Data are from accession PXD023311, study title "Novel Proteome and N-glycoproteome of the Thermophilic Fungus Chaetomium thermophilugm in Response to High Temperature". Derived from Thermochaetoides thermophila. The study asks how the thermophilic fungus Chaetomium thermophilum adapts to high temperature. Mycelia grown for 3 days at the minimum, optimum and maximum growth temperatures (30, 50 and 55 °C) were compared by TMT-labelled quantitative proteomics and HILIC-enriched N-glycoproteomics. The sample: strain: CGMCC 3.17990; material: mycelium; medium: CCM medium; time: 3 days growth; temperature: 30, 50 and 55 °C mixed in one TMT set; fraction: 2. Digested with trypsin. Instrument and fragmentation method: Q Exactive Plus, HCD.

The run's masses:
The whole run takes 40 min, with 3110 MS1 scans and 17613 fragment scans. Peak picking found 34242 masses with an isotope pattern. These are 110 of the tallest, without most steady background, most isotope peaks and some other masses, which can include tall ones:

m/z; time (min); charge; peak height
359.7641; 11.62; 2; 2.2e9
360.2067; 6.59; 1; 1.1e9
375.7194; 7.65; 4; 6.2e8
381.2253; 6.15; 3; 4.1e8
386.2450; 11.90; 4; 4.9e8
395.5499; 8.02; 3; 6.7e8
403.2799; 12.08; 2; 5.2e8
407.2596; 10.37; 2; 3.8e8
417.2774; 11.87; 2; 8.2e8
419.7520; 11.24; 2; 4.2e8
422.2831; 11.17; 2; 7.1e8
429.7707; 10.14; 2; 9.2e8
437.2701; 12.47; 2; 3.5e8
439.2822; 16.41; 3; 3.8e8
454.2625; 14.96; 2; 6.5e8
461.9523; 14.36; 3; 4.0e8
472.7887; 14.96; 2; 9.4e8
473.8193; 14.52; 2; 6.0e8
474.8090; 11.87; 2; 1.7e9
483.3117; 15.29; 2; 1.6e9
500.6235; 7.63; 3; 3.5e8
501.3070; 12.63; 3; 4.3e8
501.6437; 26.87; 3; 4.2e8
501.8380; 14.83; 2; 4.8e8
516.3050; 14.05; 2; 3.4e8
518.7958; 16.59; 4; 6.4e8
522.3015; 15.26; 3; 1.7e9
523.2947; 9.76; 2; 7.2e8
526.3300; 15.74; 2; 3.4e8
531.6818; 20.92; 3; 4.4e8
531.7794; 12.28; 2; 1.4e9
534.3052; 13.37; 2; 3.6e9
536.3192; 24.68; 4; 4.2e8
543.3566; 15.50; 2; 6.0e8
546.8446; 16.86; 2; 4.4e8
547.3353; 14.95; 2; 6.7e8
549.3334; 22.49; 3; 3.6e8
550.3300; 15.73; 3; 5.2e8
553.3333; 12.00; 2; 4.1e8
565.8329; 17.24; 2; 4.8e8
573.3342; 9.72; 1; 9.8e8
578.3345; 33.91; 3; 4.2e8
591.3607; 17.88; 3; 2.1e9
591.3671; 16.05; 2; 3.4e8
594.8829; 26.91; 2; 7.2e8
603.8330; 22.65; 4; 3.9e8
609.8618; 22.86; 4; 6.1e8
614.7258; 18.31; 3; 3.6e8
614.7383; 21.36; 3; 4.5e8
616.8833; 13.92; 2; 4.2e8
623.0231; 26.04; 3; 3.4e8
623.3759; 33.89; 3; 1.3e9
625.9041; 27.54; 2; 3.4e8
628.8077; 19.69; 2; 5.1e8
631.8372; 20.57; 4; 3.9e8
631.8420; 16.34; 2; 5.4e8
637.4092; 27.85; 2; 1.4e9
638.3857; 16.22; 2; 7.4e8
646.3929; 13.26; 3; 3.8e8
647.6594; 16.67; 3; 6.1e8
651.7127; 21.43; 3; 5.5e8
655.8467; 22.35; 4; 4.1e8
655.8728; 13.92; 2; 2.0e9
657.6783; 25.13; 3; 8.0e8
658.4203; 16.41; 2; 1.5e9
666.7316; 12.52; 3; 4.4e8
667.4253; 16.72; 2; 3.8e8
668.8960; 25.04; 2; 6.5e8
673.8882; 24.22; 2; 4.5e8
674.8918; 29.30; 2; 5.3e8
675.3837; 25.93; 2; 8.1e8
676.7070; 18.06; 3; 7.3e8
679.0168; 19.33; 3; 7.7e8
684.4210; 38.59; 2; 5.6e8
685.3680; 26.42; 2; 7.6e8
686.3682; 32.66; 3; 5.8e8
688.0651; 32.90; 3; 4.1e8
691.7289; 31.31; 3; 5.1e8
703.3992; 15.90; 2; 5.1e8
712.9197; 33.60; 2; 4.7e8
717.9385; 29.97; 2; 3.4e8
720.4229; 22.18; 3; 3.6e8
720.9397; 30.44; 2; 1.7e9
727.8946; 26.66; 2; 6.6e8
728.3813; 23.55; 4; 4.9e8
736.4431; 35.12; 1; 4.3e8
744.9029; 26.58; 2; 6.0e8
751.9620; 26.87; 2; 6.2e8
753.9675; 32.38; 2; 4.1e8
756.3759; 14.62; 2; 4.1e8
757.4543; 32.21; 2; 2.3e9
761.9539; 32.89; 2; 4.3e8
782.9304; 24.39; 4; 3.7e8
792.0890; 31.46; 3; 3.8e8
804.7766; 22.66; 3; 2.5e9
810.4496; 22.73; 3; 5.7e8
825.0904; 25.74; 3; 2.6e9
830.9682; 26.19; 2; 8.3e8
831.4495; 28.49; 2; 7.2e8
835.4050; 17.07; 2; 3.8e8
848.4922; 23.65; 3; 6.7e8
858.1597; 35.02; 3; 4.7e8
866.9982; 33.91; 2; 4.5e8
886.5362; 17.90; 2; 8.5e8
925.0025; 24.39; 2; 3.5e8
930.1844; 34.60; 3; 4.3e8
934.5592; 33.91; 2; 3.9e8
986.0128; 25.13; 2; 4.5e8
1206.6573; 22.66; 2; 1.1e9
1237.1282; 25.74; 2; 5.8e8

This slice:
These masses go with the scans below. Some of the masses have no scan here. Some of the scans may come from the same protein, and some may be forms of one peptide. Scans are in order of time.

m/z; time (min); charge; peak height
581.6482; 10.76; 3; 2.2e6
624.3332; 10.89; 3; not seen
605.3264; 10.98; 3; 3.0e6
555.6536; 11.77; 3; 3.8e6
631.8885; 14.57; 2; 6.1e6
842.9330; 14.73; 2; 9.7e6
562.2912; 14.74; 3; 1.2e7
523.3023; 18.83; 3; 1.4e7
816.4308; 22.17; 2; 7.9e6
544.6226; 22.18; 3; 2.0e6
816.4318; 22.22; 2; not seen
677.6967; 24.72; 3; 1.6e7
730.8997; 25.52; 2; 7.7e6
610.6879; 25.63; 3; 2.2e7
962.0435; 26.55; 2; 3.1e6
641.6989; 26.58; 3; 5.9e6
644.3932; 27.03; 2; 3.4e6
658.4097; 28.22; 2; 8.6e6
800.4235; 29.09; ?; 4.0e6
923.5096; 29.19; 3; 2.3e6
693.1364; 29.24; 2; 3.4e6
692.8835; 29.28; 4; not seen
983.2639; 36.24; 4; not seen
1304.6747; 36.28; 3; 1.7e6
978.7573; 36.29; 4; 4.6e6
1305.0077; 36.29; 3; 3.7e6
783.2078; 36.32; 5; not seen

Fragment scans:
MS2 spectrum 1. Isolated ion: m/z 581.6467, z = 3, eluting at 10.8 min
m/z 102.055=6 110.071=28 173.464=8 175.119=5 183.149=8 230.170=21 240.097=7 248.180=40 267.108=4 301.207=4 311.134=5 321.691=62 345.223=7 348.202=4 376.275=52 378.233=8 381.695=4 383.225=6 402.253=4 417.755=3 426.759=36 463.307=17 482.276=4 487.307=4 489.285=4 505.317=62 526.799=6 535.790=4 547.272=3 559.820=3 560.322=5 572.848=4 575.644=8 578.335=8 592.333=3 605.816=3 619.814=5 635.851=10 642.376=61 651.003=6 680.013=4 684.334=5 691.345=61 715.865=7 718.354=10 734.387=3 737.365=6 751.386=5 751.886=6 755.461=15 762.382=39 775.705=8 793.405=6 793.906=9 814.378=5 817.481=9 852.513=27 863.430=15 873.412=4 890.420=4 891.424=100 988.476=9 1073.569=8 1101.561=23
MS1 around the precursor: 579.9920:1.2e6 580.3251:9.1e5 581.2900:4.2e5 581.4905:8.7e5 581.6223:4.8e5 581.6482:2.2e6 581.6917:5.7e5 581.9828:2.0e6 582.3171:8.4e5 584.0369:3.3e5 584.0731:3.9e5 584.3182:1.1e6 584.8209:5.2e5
ID: [TMT6plex]-ATSSDAEPLHEK[TMT6plex] (99%)
Peak annotations:
891.42 → b7
321.69 → y3^2
505.32 → y2
642.38 → y3
691.35 → b5
376.28 → y1
762.38 → b6
426.76 → y5^2
110.07 → imm. H
852.51 → y5
1101.56 → b9
230.17 → whole tag
863.43 → a7
755.46 → y4
988.48 → b8
1073.57 → a9
575.64 → p-18^3
378.23 → y4^2
102.06 → imm. E
526.80 → y7^2
684.33 → b11^2
619.81 → b10^2
873.41 → b7-18
348.20 → internal-PLH
489.29 → b3
402.25 → b2
487.31 → y2-18
301.21 → b1
482.28 → y6-18^2
267.11 → internal-HE
417.76 → y5-18^2
734.39 → a6

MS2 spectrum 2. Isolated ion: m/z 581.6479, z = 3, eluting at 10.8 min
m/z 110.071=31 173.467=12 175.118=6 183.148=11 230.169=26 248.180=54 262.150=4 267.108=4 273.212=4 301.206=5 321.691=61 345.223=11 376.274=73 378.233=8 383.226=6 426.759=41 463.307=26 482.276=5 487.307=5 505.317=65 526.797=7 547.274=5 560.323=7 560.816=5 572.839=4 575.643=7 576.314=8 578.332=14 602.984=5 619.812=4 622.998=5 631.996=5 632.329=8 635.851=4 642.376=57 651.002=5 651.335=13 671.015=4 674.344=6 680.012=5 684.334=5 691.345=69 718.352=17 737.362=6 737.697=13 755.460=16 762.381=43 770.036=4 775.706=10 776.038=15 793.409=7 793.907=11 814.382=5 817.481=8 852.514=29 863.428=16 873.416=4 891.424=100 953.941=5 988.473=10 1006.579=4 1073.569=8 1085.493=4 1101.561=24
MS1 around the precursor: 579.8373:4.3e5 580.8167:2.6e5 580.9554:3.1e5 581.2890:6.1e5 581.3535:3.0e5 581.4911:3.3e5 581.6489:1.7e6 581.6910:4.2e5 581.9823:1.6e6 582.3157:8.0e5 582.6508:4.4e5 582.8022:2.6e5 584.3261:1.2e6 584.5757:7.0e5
The same precursor as scan 1 and at about the same time. Recurring here: that scan's y2, y3, y3^2, y4, y4^2, y5, y5^2 and y7^2.
ID: [TMT6plex]-ATSSDAEPLHEK[TMT6plex] (99%)
Peak annotations:
891.42 → b7
376.27 → y1
691.35 → b5
505.32 → y2
321.69 → y3^2
642.38 → y3
762.38 → b6
426.76 → y5^2
110.07 → imm. H
852.51 → y5
230.17 → whole tag
1101.56 → b9
863.43 → a7
755.46 → y4
988.47 → b8
378.23 → y4^2
576.31 → b4
1073.57 → a9
575.64 → p-18^3
526.80 → y7^2
482.28 → y6-18^2
684.33 → b11^2
301.21 → b1
487.31 → y2-18
619.81 → b10^2
267.11 → internal-HE
873.42 → b7-18
273.21 → a1

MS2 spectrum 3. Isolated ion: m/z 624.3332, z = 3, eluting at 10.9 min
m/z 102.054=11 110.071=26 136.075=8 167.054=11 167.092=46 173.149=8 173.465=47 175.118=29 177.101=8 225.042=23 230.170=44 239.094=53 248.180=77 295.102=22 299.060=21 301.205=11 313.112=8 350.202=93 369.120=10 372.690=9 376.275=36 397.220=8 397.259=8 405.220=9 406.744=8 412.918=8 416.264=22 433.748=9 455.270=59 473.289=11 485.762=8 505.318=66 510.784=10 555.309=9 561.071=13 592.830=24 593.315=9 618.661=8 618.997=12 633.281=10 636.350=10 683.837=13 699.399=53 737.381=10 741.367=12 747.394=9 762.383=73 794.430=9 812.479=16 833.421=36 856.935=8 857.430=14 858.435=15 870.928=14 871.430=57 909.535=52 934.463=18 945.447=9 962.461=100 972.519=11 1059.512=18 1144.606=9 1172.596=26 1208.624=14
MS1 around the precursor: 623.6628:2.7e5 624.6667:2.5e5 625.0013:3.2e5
Compared with scan 2, the neutral mass is about 128.06 Da heavier. The peaks in common include scan 2's b1, y1 and y2. Shifted by that mass, divided by the ion's charge: that scan's b10^2 to 683.84 (b11^2 here).
ID: [TMT6plex]-AATSSDAEPLH[Carbamidomethyl]EK[TMT6plex] (90%)
Peak annotations:
962.46 → b8
350.20 → y3^2
762.38 → b6
505.32 → y2
455.27 → y5^2
699.40 → y3
909.54 → y5
230.17 → whole tag
833.42 → b7
376.28 → y1
110.07 → imm. H
1172.60 → b10
934.46 → a8
1059.51 → b9
812.48 → y4
683.84 → b11^2
741.37 → y11-18^2
619.00 → p-17^3 isotope
473.29 → b3
301.21 → b1
102.05 → imm. E
510.78 → y6-18^2
1144.61 → a10
555.31 → y7^2
618.66 → p-17^3
406.74 → y4^2

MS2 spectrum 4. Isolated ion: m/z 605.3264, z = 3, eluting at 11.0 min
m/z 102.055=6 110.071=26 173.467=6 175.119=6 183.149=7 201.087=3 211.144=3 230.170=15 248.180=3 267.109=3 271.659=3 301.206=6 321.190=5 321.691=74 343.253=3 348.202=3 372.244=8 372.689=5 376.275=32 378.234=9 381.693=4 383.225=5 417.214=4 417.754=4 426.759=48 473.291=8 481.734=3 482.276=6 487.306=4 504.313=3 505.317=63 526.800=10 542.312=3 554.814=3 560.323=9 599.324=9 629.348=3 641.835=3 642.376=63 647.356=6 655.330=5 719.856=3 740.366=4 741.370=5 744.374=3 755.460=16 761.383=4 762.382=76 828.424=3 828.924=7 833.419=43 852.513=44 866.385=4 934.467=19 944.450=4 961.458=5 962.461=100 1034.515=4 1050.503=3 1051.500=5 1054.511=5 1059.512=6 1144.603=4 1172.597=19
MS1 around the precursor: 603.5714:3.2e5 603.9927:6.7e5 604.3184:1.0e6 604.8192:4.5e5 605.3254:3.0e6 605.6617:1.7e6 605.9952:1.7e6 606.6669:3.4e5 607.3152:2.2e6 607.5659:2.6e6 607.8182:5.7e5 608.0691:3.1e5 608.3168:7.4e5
Against scan 3, this peptide measures about 57.02 Da lighter. The peaks in common include that scan's b3, b6, b7, b8, b9, b10, y1 and y2. Shifted by that mass, divided by the ion's charge: that scan's b11^2 to 655.33, y3 to 642.38, y3^2 to 321.69, y4 to 755.46, y4^2 to 378.23.
ID: [TMT6plex]-AATSSDAEPLHEK[TMT6plex] (99%)
Peak annotations:
962.46 → b8
762.38 → b6
321.69 → y3^2
505.32 → y2
642.38 → y3
426.76 → y5^2
852.51 → y5
833.42 → b7
376.28 → y1
110.07 → imm. H
1172.60 → b10
934.47 → a8
755.46 → y4
230.17 → whole tag
526.80 → y7^2
378.23 → y4^2
560.32 → b4
599.32 → p-18^3
473.29 → b3
372.24 → b2
183.15 → internal-PL-28
1059.51 → b9
647.36 → b5
482.28 → y6-18^2
102.06 → imm. E
301.21 → b1
655.33 → b11^2
944.45 → b8-18
1144.60 → a10
417.75 → y5-18^2
487.31 → y2-18
348.20 → internal-PLH
201.09 → internal-AE
211.14 → internal-PL
744.37 → b6-18
629.35 → b5-18
267.11 → internal-HE
542.31 → b4-18
719.86 → b12^2

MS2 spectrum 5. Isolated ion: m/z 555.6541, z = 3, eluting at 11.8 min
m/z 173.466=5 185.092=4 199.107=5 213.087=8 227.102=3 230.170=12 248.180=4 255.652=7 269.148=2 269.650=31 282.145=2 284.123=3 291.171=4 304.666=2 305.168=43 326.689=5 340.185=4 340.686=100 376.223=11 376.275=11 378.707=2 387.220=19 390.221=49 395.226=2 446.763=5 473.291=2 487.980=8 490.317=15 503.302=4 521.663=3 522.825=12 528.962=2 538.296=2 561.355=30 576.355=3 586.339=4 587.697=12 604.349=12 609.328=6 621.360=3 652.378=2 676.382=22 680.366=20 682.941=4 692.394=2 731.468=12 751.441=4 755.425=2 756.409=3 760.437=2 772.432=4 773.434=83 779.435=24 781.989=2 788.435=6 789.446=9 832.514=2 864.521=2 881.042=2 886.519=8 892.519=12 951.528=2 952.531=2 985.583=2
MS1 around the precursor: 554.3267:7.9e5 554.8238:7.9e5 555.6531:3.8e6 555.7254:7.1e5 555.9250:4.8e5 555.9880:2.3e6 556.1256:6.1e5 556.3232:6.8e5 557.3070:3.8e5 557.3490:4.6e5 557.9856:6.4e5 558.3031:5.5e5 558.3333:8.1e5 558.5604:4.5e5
ID: [TMT6plex]-NH[Carbamidomethyl]AAVLPDANK[TMT6plex] (75%)
Peak annotations:
340.69 → b4^2
773.43 → y5
390.22 → b5^2
305.17 → b3^2
269.65 → b2^2
561.36 → y3
779.44 → b5
676.38 → y4
680.37 → b4
387.22 → y5^2
490.32 → y2
230.17 → whole tag
892.52 → b6
376.28 → y1
886.52 → y6
213.09 → internal-PD
609.33 → b3
446.76 → b6^2
751.44 → a5
185.09 → internal-PD-28
756.41 → y5-17
284.12 → internal-PDA
755.43 → y5-18
985.58 → y7
378.71 → y5-17^2
538.30 → b2
473.29 → y2-17
864.52 → a6

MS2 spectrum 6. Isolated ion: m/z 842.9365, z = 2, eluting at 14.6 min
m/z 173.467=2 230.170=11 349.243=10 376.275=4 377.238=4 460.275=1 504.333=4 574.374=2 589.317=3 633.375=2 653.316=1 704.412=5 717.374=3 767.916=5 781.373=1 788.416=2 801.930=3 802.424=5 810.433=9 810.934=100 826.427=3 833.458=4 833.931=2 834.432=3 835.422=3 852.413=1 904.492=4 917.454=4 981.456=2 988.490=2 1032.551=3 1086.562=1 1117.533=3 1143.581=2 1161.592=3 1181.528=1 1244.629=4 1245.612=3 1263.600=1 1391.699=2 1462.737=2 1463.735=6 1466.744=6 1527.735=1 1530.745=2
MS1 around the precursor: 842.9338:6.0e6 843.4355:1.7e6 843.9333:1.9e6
ID: [TMT6plex]-FM[Oxidation]EQAEAEQK[TMT6plex] (99%)
Peak annotations:
810.93 → p-64^2
230.17 → whole tag
349.24 → a1
704.41 → y4
904.49 → y6
504.33 → y2
376.28 → y1
377.24 → b1
917.45 → b6-64
1244.63 → y9-64
833.46 → y5
1117.53 → b8-64
1032.55 → y7
1161.59 → y8
717.37 → b4-64
834.43 → p-18^2 isotope
589.32 → b3-64
788.42 → b5-64
633.38 → y3
833.93 → p-18^2
988.49 → b7-64
981.46 → b6
1143.58 → y8-18
460.28 → b2-64
653.32 → b3
1181.53 → b8
781.37 → b4
852.41 → b5

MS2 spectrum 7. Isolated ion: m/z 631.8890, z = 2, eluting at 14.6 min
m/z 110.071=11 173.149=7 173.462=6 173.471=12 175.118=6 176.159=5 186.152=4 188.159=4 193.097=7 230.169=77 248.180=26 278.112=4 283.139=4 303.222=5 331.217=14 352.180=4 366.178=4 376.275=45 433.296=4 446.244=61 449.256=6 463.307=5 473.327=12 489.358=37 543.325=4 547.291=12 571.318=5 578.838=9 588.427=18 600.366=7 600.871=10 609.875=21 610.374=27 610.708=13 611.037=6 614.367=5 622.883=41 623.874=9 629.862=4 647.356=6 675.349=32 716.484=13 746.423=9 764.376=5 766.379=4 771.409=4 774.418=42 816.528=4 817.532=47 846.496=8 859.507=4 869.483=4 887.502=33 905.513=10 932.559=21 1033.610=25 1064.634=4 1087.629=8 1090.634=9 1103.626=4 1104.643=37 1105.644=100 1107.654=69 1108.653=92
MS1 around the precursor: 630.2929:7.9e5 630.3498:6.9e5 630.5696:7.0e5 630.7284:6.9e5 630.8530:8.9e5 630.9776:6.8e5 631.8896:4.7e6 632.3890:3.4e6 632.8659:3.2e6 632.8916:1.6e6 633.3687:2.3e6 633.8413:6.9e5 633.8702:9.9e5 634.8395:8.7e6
ID: [TMT6plex]-TDTQVLK[TMT6plex] (99%)
Peak annotations:
230.17 → whole tag
446.24 → b2
817.53 → y5
376.28 → y1
774.42 → b5
622.88 → p-18^2
489.36 → y2
887.50 → b6
675.35 → b4
932.56 → y6
588.43 → y3
331.22 → b1
716.48 → y4
547.29 → b3
746.42 → a5
647.36 → a4
303.22 → a1
859.51 → a6
869.48 → b6-18

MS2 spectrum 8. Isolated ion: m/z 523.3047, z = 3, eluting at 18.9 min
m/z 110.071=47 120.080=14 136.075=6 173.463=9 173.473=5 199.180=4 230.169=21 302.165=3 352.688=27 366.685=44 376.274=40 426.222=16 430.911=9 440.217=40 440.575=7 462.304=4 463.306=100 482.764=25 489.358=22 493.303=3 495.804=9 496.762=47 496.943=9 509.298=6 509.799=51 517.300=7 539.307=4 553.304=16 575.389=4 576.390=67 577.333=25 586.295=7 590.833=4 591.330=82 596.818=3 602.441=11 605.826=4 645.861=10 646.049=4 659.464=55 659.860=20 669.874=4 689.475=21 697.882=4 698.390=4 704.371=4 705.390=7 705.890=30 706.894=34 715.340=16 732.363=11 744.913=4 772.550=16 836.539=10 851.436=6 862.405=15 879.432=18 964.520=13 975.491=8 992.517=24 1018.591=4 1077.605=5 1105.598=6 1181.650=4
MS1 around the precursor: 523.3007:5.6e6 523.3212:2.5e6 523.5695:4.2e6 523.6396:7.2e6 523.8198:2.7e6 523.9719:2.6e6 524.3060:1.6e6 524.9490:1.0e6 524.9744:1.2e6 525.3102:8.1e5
ID: [TMT6plex]-RGC[Carbamidomethyl]EFLISK[TMT6plex] (99%)
Peak annotations:
463.31 → y2
576.39 → y3
496.76 → b6^2
366.69 → b4^2
376.27 → y1
440.22 → b5^2
992.52 → b6
689.48 → y4
230.17 → whole tag
879.43 → b5
715.34 → b4-17
553.30 → b7^2
862.41 → b5-17
120.08 → imm. F
964.52 → a6
732.36 → b4
836.54 → y5
975.49 → b6-17
517.30 → p-18^3
586.30 → b3-17
851.44 → a5
1105.60 → b7
1077.61 → a7
704.37 → a4
596.82 → b8^2
302.17 → b3^2

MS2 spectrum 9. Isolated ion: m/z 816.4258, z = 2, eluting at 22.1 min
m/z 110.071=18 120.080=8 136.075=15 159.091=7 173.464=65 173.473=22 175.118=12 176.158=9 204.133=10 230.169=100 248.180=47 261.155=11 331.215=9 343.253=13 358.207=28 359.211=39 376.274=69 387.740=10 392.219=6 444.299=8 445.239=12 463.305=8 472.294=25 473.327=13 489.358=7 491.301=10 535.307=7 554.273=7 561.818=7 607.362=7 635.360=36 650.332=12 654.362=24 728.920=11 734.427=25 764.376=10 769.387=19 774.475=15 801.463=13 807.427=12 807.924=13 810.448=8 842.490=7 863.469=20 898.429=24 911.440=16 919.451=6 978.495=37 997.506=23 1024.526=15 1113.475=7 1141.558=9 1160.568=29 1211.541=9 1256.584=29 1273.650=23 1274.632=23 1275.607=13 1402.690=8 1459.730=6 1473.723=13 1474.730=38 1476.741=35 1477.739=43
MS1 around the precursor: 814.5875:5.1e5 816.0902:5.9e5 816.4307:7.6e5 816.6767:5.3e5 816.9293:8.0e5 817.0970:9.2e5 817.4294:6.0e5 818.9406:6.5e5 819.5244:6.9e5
ID: [TMT6plex]-ELYVEDYDK[TMT6plex] (90%)
Peak annotations:
230.17 → whole tag
376.27 → y1
359.21 → b1
978.50 → b6
635.36 → b3
1160.57 → y7
1256.58 → b8
734.43 → b4
472.29 → b2
654.36 → y3
898.43 → y5
997.51 → y6
1273.65 → y8
863.47 → b5
769.39 → y4
136.08 → imm. Y
807.92 → p-17^2
807.43 → p-18^2
491.30 → y2
1141.56 → b7
331.22 → a1
444.30 → a2
607.36 → a3

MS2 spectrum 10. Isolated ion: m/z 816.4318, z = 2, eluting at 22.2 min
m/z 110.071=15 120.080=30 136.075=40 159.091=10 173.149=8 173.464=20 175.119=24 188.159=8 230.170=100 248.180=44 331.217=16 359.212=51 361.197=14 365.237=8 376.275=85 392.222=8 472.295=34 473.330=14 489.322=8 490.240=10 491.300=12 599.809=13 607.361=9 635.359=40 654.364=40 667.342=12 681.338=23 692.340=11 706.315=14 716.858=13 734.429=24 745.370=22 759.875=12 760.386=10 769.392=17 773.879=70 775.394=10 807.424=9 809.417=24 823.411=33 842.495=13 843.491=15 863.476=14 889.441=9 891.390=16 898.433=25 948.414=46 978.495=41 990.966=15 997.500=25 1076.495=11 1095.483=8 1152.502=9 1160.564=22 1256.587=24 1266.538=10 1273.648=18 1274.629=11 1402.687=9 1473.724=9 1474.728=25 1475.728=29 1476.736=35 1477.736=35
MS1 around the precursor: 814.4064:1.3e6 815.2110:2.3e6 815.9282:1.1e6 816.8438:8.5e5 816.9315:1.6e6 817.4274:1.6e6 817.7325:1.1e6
The same precursor as scan 9 and at about the same time. Shared peaks include that scan's y1, y2, y3, y4, y5, y6, y7 and y8.
ID: [TMT6plex]-ELYVEDYDK[TMT6plex] (99%)
Peak annotations:
230.17 → whole tag
376.28 → y1
359.21 → b1
978.50 → b6
136.08 → imm. Y
635.36 → b3
654.36 → y3
472.30 → b2
898.43 → y5
997.50 → y6
1256.59 → b8
734.43 → b4
1160.56 → y7
1273.65 → y8
769.39 → y4
331.22 → a1
863.48 → b5
491.30 → y2
607.36 → a3
807.42 → p-18^2

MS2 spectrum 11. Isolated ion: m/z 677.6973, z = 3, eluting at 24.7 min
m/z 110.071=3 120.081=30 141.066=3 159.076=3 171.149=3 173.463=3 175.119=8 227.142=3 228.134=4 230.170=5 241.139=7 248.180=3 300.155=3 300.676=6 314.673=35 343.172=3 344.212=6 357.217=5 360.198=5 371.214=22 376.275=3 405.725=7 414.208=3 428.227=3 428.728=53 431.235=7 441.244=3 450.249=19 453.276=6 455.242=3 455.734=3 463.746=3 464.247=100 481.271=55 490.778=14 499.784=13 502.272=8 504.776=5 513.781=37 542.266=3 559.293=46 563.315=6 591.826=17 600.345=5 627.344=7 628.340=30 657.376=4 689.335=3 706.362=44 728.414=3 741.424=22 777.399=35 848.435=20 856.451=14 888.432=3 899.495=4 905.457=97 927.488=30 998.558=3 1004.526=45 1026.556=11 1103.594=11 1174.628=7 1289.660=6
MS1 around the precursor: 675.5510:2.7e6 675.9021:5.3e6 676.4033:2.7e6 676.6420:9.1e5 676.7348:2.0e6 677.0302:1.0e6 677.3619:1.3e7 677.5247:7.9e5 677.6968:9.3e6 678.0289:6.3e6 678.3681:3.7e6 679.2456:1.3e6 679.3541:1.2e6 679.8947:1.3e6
ID: [TMT6plex]-NHFLN[Deamidated]AVVGAAFGAAGQR at M+1 (90%)
Peak annotations:
464.25 → b6^2
905.46 → y10
481.27 → b2
428.73 → b5^2
559.29 → y6
1004.53 → y11
706.36 → y7
513.78 → b7^2
314.67 → b3^2
777.40 → y8
628.34 → b3
120.08 → imm. F
927.49 → b6
371.21 → b4^2
741.42 → b4
848.44 → y9
591.83 → b9^2
856.45 → b5
1103.59 → y12
1026.56 → b7
502.27 → y5
175.12 → y1
241.14 → b2^2
431.24 → y4
1174.63 → y13
627.34 → b10^2
1289.66 → y14
563.32 → b8^2
453.28 → a2
344.21 → b1
504.78 → b7-18^2
230.17 → whole tag
600.35 → a3
360.20 → y3
228.13 → internal-VGA
899.50 → a6
542.27 → y6-17
110.07 → imm. H
689.34 → y7-17
888.43 → y10-17
998.56 → a7
414.21 → y4-17
455.73 → b6-17^2
455.24 → b6-18^2
300.16 → internal-LN[Deamidated]A
343.17 → y3-17

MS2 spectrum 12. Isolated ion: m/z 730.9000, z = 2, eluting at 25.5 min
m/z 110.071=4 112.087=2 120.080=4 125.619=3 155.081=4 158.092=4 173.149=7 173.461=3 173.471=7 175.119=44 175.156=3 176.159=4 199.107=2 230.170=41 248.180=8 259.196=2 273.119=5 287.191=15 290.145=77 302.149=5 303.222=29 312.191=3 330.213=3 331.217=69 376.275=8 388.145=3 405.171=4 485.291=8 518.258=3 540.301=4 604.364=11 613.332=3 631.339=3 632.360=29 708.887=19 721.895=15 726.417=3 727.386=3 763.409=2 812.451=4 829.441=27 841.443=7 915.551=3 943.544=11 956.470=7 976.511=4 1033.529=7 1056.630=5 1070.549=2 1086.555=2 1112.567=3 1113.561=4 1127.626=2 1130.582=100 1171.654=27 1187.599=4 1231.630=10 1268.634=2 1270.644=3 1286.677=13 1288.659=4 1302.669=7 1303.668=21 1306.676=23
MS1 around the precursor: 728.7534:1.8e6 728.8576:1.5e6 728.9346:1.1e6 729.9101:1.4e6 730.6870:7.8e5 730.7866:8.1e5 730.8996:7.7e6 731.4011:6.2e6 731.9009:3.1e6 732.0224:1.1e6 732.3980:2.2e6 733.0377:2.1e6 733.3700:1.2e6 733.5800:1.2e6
ID: [TMT6plex]-TPGFPTLIDDR (99%)
Peak annotations:
1130.58 → y10
290.15 → y2
331.22 → b1
175.12 → y1
230.17 → whole tag
303.22 → a1
632.36 → b4
829.44 → y7
1171.65 → b9
721.90 → p-18^2
1286.68 → b10
943.54 → b7
604.36 → a4
485.29 → b3
1033.53 → y9
273.12 → y2-17
302.15 → internal-PGF
1056.63 → b8
540.30 → internal-PTLID
1113.56 → y10-17
976.51 → y8
812.45 → b6-18
155.08 → internal-PG
158.09 → y1-17
120.08 → imm. F
405.17 → y3
915.55 → a7
1112.57 → y10-18
388.15 → y3-17
312.19 → internal-PTL
613.33 → y5-18
631.34 → y5
518.26 → y4
112.09 → imm. R-17
199.11 → internal-PT

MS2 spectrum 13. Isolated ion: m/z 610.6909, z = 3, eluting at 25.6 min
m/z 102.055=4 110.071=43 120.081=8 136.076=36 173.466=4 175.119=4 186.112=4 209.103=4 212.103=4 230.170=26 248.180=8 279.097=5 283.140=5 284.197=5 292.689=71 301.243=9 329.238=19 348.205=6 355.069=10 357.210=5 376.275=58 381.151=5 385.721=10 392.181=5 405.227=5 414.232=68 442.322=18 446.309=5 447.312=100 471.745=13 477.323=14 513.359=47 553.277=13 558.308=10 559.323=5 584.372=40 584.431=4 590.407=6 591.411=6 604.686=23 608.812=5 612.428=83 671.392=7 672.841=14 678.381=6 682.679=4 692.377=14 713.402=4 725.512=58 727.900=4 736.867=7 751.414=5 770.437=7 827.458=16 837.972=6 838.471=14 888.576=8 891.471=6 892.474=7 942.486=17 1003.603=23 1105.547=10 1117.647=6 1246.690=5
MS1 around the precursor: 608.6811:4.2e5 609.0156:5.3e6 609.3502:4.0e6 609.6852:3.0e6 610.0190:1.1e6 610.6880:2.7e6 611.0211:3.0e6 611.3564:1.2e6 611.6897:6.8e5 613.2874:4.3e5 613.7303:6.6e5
ID: [TMT6plex]-VLAVLYDGGEHAK[TMT6plex] (99%)
Peak annotations:
447.31 → y2
612.43 → b4
292.69 → y3^2
414.23 → y6^2
725.51 → b5
376.28 → y1
513.36 → b3
110.07 → imm. H
584.37 → y3
136.08 → imm. Y
230.17 → whole tag
1003.60 → b7
604.69 → p-18^3
329.24 → b1
442.32 → b2
942.49 → y7
827.46 → y6
692.38 → b11^2
471.75 → y7^2
553.28 → y8^2
1105.55 → y8
385.72 → y5^2
301.24 → a1
888.58 → b6
770.44 → y5
1117.65 → b9
348.21 → y4-18^2
357.21 → y4^2
1246.69 → b10
279.10 → internal-YD
381.15 → internal-GGEH
751.41 → y12^2
405.23 → y6-18^2
284.20 → internal-LAV
392.18 → internal-LYD
209.10 → internal-HA
102.06 → imm. E
727.90 → b12^2
584.43 → a4

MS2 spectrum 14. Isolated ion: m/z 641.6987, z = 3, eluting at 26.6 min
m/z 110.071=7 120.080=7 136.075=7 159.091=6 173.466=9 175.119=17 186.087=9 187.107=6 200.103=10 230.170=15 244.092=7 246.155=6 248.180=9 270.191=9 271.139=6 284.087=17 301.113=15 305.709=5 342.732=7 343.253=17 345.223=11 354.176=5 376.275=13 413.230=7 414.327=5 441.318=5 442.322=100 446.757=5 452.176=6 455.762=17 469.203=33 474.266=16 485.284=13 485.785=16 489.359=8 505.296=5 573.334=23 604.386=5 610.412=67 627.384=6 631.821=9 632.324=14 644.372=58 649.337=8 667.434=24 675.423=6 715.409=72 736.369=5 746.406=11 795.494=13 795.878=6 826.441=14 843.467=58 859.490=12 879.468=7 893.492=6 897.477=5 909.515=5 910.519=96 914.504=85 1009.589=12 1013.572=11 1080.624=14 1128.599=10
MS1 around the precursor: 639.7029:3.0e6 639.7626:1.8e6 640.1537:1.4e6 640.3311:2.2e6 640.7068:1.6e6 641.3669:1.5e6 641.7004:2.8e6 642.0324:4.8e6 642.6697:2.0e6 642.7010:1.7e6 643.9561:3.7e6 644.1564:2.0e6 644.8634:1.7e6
ID: [TMT6plex]-LVPAGQDVAQAAVEVAR (99%)
Peak annotations:
442.32 → b2
910.52 → b7
914.50 → y9
715.41 → y7
610.41 → b4
644.37 → y6
843.47 → y8
469.20 → internal-PAGQD
667.43 → b5
573.33 → y5
175.12 → y1
343.25 → b1
474.27 → y4
301.11 → internal-GQD
230.17 → whole tag
826.44 → y8-17
1080.62 → b9
795.49 → b6
1009.59 → b8
345.22 → y3
1013.57 → y10
200.10 → internal-AQ
1128.60 → y11
186.09 → internal-GQ
413.23 → y8-18^2
244.09 → internal-QD
246.16 → y2
893.49 → b7-17
271.14 → internal-AQA
354.18 → internal-PAGQ
897.48 → y9-17
414.33 → a2

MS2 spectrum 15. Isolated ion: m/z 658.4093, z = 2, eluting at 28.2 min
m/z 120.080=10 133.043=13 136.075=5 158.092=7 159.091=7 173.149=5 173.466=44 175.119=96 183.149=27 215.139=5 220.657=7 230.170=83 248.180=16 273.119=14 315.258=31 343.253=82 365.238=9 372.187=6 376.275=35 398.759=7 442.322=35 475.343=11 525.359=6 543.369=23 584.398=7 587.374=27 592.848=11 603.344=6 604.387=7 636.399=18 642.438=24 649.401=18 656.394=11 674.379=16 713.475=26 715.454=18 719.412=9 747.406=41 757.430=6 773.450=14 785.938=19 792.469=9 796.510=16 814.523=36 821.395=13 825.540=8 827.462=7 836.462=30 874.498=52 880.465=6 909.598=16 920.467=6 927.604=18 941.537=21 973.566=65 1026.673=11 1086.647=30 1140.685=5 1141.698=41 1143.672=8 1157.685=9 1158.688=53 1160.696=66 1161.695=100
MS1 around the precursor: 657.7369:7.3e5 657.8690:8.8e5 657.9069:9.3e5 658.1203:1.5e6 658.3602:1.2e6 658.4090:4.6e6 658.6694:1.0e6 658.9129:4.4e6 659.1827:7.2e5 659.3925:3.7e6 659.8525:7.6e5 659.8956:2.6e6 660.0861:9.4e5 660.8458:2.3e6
ID: [TMT6plex]-LVTVATLVDR (99%)
Peak annotations:
175.12 → y1
230.17 → whole tag
343.25 → b1
973.57 → y9
874.50 → y8
1141.70 → b9
814.52 → b6
442.32 → b2
315.26 → a1
713.48 → b5
642.44 → b4
543.37 → b3
927.60 → b7
649.40 → p-18^2
674.38 → y6
796.51 → b6-18
909.60 → b7-18
773.45 → y7
273.12 → y2-17
1026.67 → b8
158.09 → y1-17
372.19 → y3-17
525.36 → b3-18
603.34 → y5
215.14 → internal-TL

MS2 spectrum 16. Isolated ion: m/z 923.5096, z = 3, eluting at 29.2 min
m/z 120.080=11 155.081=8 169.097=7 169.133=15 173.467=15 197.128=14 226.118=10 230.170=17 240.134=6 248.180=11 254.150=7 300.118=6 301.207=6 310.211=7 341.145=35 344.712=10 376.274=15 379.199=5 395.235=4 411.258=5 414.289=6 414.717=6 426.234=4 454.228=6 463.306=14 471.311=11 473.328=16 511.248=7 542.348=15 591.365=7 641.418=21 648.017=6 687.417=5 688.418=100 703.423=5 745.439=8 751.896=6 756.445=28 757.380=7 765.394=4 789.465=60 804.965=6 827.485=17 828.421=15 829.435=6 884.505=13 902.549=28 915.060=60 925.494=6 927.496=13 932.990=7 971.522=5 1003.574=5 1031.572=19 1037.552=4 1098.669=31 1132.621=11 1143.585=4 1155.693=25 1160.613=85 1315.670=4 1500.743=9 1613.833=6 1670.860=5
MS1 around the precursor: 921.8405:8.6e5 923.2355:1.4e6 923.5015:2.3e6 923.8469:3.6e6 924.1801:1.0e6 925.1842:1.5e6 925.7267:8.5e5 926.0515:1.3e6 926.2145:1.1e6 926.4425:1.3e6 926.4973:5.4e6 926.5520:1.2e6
ID: [TMT6plex]-ALQVN[Deamidated]AGFEPGADLGPVITPQSK[TMT6plex] (99%)
Peak annotations:
688.42 → y4
1160.61 → b9
789.47 → y5
341.15 → internal-PGAD
1098.67 → y8
756.45 → b5
902.55 → y6
1155.69 → y9
641.42 → b4
1031.57 → b8
230.17 → whole tag
827.49 → b6
376.27 → y1
169.13 → internal-PV-28
542.35 → b3
197.13 → internal-PV
463.31 → y2
884.51 → b7
120.08 → imm. F
1132.62 → a9
344.71 → y4^2
226.12 → internal-PQ
1500.74 → b13
155.08 → internal-PG
310.21 → internal-PVI
591.37 → y3
511.25 → internal-PGADLG
254.15 → internal-GPV
414.29 → b2
804.97 → y14^2
301.21 → b1
454.23 → internal-PGADL
1613.83 → b14
1670.86 → b15
411.26 → internal-PVIT
1003.57 → a8
971.52 → y17^2
395.24 → y5^2
1143.59 → b9-17

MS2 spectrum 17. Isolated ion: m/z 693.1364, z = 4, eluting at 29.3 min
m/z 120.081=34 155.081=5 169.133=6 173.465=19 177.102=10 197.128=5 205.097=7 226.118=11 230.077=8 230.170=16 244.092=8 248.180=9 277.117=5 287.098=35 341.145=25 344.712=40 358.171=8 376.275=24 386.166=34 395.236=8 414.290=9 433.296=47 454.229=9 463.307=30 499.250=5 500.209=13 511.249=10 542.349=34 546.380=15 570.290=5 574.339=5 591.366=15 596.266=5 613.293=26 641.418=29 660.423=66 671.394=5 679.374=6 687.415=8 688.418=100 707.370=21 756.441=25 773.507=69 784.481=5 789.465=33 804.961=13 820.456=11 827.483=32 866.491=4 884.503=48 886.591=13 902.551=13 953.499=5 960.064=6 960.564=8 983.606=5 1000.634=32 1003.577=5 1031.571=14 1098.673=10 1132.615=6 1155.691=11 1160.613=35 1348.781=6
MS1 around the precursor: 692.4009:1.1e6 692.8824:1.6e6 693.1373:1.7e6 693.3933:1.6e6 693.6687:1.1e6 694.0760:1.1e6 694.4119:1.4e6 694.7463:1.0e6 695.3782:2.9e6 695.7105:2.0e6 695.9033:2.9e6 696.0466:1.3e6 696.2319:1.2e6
ID: [TMT6plex]-ALQVN[Deamidated]AGFEPGADLGPVITPQSK[TMT6plex] at M+1 (90%)
Peak annotations:
688.42 → y4
884.50 → b7
344.71 → y4^2
1160.61 → b9
542.35 → b3
120.08 → imm. F
789.47 → y5
827.48 → b6
463.31 → y2
641.42 → b4
756.44 → b5
341.15 → internal-PGAD
376.28 → y1
230.17 → whole tag
591.37 → y3
1031.57 → b8
804.96 → y14^2
902.55 → y6
226.12 → internal-PQ
1155.69 → y9
511.25 → internal-PGADLG
177.10 → internal-GF-28
1098.67 → y8
414.29 → b2
454.23 → internal-PGADL
395.24 → y5^2
244.09 → internal-N[Deamidated]AG
205.10 → internal-GF
1132.62 → a9
169.13 → internal-PV-28
197.13 → internal-PV
1003.58 → a8
574.34 → y3-17
983.61 → y7-18
277.12 → internal-FE
155.08 → internal-PG
671.39 → y4-17
866.49 → b7-18

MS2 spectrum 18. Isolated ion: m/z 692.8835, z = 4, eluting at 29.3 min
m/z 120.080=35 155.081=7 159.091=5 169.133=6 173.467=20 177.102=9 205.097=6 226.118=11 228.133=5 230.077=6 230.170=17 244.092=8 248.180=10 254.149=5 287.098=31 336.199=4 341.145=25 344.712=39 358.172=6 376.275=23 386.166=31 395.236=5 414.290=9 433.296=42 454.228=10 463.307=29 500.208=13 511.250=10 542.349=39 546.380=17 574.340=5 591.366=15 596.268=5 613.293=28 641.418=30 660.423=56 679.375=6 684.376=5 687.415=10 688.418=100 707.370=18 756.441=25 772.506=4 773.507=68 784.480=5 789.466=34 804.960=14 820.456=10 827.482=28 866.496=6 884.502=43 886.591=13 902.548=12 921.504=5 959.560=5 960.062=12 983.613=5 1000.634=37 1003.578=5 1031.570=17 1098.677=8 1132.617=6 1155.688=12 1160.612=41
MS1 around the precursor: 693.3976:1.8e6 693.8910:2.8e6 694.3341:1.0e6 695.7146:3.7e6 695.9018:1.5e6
Same neutral mass as scan 16, at another charge and at about the same time. Recurring here: scan 16's y4, y4^2, y5, y5^2, y6, y8, y9 and y14^2.
ID: [TMT6plex]-ALQVN[Deamidated]AGFEPGADLGPVITPQSK[TMT6plex] (99%)
Peak annotations:
688.42 → y4
884.50 → b7
1160.61 → b9
344.71 → y4^2
542.35 → b3
120.08 → imm. F
789.47 → y5
641.42 → b4
463.31 → y2
827.48 → b6
756.44 → b5
341.15 → internal-PGAD
376.28 → y1
230.17 → whole tag
1031.57 → b8
591.37 → y3
804.96 → y14^2
1155.69 → y9
902.55 → y6
226.12 → internal-PQ
511.25 → internal-PGADLG
454.23 → internal-PGADL
177.10 → internal-GF-28
414.29 → b2
1098.68 → y8
244.09 → internal-N[Deamidated]AG
155.08 → internal-PG
205.10 → internal-GF
1132.62 → a9
866.50 → b7-18
228.13 → internal-QV
983.61 → y7-18
395.24 → y5^2
574.34 → y3-17
254.15 → internal-GPV
1003.58 → a8
336.20 → y4-17^2

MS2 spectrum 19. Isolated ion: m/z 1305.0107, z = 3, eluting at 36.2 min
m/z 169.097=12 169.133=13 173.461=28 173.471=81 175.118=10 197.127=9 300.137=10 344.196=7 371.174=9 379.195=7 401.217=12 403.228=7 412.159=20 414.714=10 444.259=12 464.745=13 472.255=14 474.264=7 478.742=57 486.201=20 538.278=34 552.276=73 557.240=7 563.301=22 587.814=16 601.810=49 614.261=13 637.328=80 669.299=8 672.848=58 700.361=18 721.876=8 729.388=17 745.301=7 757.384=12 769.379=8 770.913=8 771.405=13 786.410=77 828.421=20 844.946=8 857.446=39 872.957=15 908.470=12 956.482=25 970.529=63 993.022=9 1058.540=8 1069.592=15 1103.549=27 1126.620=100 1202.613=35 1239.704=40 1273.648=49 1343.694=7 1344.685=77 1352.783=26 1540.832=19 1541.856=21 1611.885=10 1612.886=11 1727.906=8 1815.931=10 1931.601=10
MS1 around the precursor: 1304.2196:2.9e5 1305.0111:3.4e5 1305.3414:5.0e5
ID: [TMT6plex]-FADHGAQFVAAPVFGAPAMADAGMLIGVLAGPSAAVER at M+1 (99%)
Peak annotations:
1126.62 → y12
637.33 → b10^2
786.41 → y8
1344.69 → b11
552.28 → b8^2
970.53 → y10
672.85 → b11^2
478.74 → b7^2
601.81 → b9^2
1273.65 → b10
1239.70 → y13
857.45 → y9
1202.61 → b9
1103.55 → b8
1352.78 → y14
956.48 → b7
563.30 → b3
486.20 → internal-PAMAD
828.42 → b6
700.36 → b4
729.39 → y7
872.96 → b15^2
1069.59 → y11
472.26 → internal-PVFGA
169.13 → internal-PV-28
757.38 → b5
908.47 → b16^2
169.10 → internal-AP
401.22 → internal-PVFG
1612.89 → y17 isotope
175.12 → y1
1815.93 → b16
414.71 → b6^2
300.14 → internal-PAM
1611.89 → y17
371.17 → internal-APAM
197.13 → internal-PV
769.38 → y8-17
770.91 → b13^2
557.24 → internal-PAMADA
403.23 → y3
379.20 → b5^2
344.20 → internal-PVF
474.26 → y4

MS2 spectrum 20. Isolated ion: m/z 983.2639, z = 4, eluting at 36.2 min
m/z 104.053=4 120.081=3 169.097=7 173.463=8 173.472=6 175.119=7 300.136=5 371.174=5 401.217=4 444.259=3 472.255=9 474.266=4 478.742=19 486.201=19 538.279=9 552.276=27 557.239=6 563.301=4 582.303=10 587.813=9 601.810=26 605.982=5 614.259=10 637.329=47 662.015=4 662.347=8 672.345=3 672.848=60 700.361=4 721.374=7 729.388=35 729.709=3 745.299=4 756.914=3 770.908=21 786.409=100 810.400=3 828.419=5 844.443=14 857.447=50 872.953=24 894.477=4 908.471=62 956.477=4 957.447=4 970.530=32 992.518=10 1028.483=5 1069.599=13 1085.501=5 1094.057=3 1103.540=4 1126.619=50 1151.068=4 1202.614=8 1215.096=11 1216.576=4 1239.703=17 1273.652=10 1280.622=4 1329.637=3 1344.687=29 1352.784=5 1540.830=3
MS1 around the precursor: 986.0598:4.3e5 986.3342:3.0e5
ID: [TMT6plex]-FADHGAQFVAAPVFGAPAMADAGM[Oxidation]LIGVLAGPSAAVER at M+2 (85%) or [TMT6plex]-FADHGAQFVAAPVFGAPAM[Oxidation]ADAGMLIGVLAGPSAAVER at M+2 (5%)
Too few site-determining ions to place the modification firmly.
Peak annotations under the best match:
786.41 → y8
908.47 → b16^2
672.85 → b11^2
857.45 → y9
1126.62 → y12
637.33 → b10^2
729.39 → y7
970.53 → y10
1344.69 → b11
552.28 → b8^2
601.81 → b9^2
872.95 → b15^2
770.91 → b13^2
478.74 → b7^2
486.20 → internal-PAMAD
1239.70 → y13
844.44 → b14^2
1069.60 → y11
1215.10 → b23^2
992.52 → b18^2
1273.65 → b10
472.26 → internal-PVFGA
1202.61 → b9
721.37 → b12^2
175.12 → y1
169.10 → internal-AP
557.24 → internal-PAMADA
300.14 → internal-PAM
1352.78 → y14
371.17 → internal-APAM
828.42 → b6
563.30 → b3
956.48 → b7
1151.07 → b21^2
700.36 → b4
104.05 → imm. M
401.22 → internal-PVFG
474.27 → y4
1103.54 → b8
120.08 → imm. F
810.40 → b6-18

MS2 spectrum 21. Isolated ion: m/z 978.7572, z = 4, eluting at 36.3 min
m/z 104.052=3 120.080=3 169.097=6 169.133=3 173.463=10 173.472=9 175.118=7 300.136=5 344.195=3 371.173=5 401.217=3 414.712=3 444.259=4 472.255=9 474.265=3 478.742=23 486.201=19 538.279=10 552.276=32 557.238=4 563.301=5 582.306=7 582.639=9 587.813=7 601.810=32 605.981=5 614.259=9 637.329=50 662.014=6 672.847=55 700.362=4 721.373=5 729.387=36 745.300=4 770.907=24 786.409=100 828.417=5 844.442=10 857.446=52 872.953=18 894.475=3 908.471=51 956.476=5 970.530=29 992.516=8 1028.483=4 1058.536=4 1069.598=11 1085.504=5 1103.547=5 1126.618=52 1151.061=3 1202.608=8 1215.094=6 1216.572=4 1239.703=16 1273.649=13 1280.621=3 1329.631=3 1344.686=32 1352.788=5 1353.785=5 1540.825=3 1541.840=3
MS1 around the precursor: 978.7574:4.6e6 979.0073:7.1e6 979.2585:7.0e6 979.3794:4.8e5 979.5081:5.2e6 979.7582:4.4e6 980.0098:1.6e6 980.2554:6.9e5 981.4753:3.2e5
ID: [TMT6plex]-FADHGAQFVAAPVFGAPAMADAGMLIGVLAGPSAAVER (99%)
Peak annotations:
786.41 → y8
672.85 → b11^2
857.45 → y9
1126.62 → y12
908.47 → b16^2
637.33 → b10^2
729.39 → y7
1344.69 → b11
552.28 → b8^2
601.81 → b9^2
970.53 → y10
770.91 → b13^2
478.74 → b7^2
486.20 → internal-PAMAD
872.95 → b15^2
1239.70 → y13
1273.65 → b10
1069.60 → y11
844.44 → b14^2
472.26 → internal-PVFGA
1202.61 → b9
992.52 → b18^2
175.12 → y1
169.10 → internal-AP
1215.09 → b23^2
721.37 → b12^2
371.17 → internal-APAM
1353.79 → y14 isotope
1103.55 → b8
956.48 → b7
828.42 → b6
563.30 → b3
1352.79 → y14
300.14 → internal-PAM
557.24 → internal-PAMADA
700.36 → b4
414.71 → b6^2
401.22 → internal-PVFG
344.20 → internal-PVF
474.27 → y4
1280.62 → b24^2
1151.06 → b21^2
120.08 → imm. F
104.05 → imm. M

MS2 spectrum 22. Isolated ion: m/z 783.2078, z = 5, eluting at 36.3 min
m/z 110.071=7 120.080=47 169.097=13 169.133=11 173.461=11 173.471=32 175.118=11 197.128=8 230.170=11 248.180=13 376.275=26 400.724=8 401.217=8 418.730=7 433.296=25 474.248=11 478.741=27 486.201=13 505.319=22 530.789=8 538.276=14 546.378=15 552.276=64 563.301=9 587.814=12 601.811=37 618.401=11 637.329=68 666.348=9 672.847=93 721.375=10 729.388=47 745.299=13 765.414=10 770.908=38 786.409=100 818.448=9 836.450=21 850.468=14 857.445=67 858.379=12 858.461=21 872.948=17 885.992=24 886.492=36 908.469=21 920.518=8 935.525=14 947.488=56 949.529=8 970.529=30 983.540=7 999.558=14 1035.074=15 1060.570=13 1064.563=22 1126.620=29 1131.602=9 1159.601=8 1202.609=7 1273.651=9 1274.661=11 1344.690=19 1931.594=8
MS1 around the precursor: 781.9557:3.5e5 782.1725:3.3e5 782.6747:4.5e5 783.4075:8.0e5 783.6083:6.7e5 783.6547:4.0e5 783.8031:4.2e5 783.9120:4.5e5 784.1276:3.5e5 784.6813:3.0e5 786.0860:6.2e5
Same neutral mass as scan 21, at another charge and at about the same time. The peaks in common include that scan's b15^2, b16^2, y1, y7, y8, y9, y10 and y12.
ID: [TMT6plex]-FADHGAQFVAAPVFGAPAMADAGMLIGVLAGPSAAVER (90%)
Peak annotations:
786.41 → y8
672.85 → b11^2
637.33 → b10^2
857.45 → y9
552.28 → b8^2
729.39 → y7
120.08 → imm. F
770.91 → b13^2
601.81 → b9^2
970.53 → y10
1126.62 → y12
478.74 → b7^2
908.47 → b16^2
1344.69 → b11
872.95 → b15^2
169.10 → internal-AP
486.20 → internal-PAMAD
169.13 → internal-PV-28
1274.66 → b10 isotope
175.12 → y1
230.17 → whole tag
721.38 → b12^2
563.30 → b3
1273.65 → b10
401.22 → internal-PVFG
197.13 → internal-PV
1202.61 → b9
110.07 → imm. H

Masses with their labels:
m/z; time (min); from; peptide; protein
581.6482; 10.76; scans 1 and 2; [TMT6plex]-ATSSDAEPLHEK[TMT6plex]; Terpene cyclase/mutase family member (G0S783)
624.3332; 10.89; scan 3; [TMT6plex]-AATSSDAEPLH[Carbamidomethyl]EK[TMT6plex]; Terpene cyclase/mutase family member (G0S783)
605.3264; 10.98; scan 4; [TMT6plex]-AATSSDAEPLHEK[TMT6plex]; Terpene cyclase/mutase family member (G0S783)
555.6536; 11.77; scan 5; [TMT6plex]-NH[Carbamidomethyl]AAVLPDANK[TMT6plex] (uncertain); methylmalonate-semialdehyde dehydrogenase (CoA acylating) (G0SBH5), if the peptide is right
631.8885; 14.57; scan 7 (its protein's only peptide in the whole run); [TMT6plex]-TDTQVLK[TMT6plex]; Uncharacterized protein (G0S0C9) (rests on one peptide)
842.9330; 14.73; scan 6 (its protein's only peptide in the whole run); [TMT6plex]-FM[Oxidation]EQAEAEQK[TMT6plex]; ATP synthase subunit K, mitochondrial (G0S7L8) (rests on one peptide)
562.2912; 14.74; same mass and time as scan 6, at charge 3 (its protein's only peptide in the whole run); [TMT6plex]-FM[Oxidation]EQAEAEQK[TMT6plex]; ATP synthase subunit K, mitochondrial (G0S7L8) (rests on one peptide)
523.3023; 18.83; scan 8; [TMT6plex]-RGC[Carbamidomethyl]EFLISK[TMT6plex]; Terpene cyclase/mutase family member (G0S783)
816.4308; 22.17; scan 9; [TMT6plex]-ELYVEDYDK[TMT6plex]; Terpene cyclase/mutase family member (G0S783)
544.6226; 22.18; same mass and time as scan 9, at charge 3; [TMT6plex]-ELYVEDYDK[TMT6plex]; Terpene cyclase/mutase family member (G0S783)
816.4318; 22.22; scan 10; [TMT6plex]-ELYVEDYDK[TMT6plex]; Terpene cyclase/mutase family member (G0S783)
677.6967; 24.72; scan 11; [TMT6plex]-NHFLN[Deamidated]AVVGAAFGAAGQR at M+1; methylmalonate-semialdehyde dehydrogenase (CoA acylating) (G0SBH5)
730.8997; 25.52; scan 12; [TMT6plex]-TPGFPTLIDDR; Terpene cyclase/mutase family member (G0S783)
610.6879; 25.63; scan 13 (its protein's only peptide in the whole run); [TMT6plex]-VLAVLYDGGEHAK[TMT6plex]; FDH (rests on one peptide)
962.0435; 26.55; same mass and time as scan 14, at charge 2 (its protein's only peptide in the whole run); [TMT6plex]-LVPAGQDVAQAAVEVAR; Enoyl-CoA hydratase-like protein (G0S4D1) (rests on one peptide)
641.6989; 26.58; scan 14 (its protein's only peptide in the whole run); [TMT6plex]-LVPAGQDVAQAAVEVAR; Enoyl-CoA hydratase-like protein (G0S4D1) (rests on one peptide)
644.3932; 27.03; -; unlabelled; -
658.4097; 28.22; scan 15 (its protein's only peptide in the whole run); [TMT6plex]-LVTVATLVDR; 40S ribosomal protein S25 (G0S1Y9) (rests on one peptide)
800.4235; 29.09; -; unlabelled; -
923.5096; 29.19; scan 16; [TMT6plex]-ALQVN[Deamidated]AGFEPGADLGPVITPQSK[TMT6plex]; methylmalonate-semialdehyde dehydrogenase (CoA acylating) (G0SBH5)
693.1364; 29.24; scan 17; [TMT6plex]-ALQVN[Deamidated]AGFEPGADLGPVITPQSK[TMT6plex] at M+1; methylmalonate-semialdehyde dehydrogenase (CoA acylating) (G0SBH5)
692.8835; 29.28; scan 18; [TMT6plex]-ALQVN[Deamidated]AGFEPGADLGPVITPQSK[TMT6plex]; methylmalonate-semialdehyde dehydrogenase (CoA acylating) (G0SBH5)
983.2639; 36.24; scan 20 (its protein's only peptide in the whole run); [TMT6plex]-FADHGAQFVAAPVFGAPAMADAGM[Oxidation]LIGVLAGPSAAVER at M+2 (site uncertain); 6-phosphogluconate dehydrogenase NADP-binding domain-containing protein (G0S5H5) (rests on one peptide)
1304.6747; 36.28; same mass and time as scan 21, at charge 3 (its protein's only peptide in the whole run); [TMT6plex]-FADHGAQFVAAPVFGAPAMADAGMLIGVLAGPSAAVER; 6-phosphogluconate dehydrogenase NADP-binding domain-containing protein (G0S5H5) (rests on one peptide)
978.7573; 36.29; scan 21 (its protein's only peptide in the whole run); [TMT6plex]-FADHGAQFVAAPVFGAPAMADAGMLIGVLAGPSAAVER; 6-phosphogluconate dehydrogenase NADP-binding domain-containing protein (G0S5H5) (rests on one peptide)
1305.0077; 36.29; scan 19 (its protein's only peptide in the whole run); [TMT6plex]-FADHGAQFVAAPVFGAPAMADAGMLIGVLAGPSAAVER at M+1; 6-phosphogluconate dehydrogenase NADP-binding domain-containing protein (G0S5H5) (rests on one peptide)
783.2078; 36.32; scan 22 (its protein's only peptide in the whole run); [TMT6plex]-FADHGAQFVAAPVFGAPAMADAGMLIGVLAGPSAAVER; 6-phosphogluconate dehydrogenase NADP-binding domain-containing protein (G0S5H5) (rests on one peptide)

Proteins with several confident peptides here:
- Scans 1, 2, 3, 4, 8, 9, 10 and 12: 5 peptides of Terpene cyclase/mutase family member (CTHT_0027770, G0S783, Chaetomium thermophilum). These scans cover residues 8-20, 290-298, 500-510 and 640-648 of its 758 residues.
- Scans 11, 16, 17 and 18: 2 peptides of methylmalonate-semialdehyde dehydrogenase (CoA acylating) (CTHT_0053600, G0SBH5, Chaetomium thermophilum). These scans cover residues 352-369 and 395-417 of its 589 residues. Scan 5 may belong here too.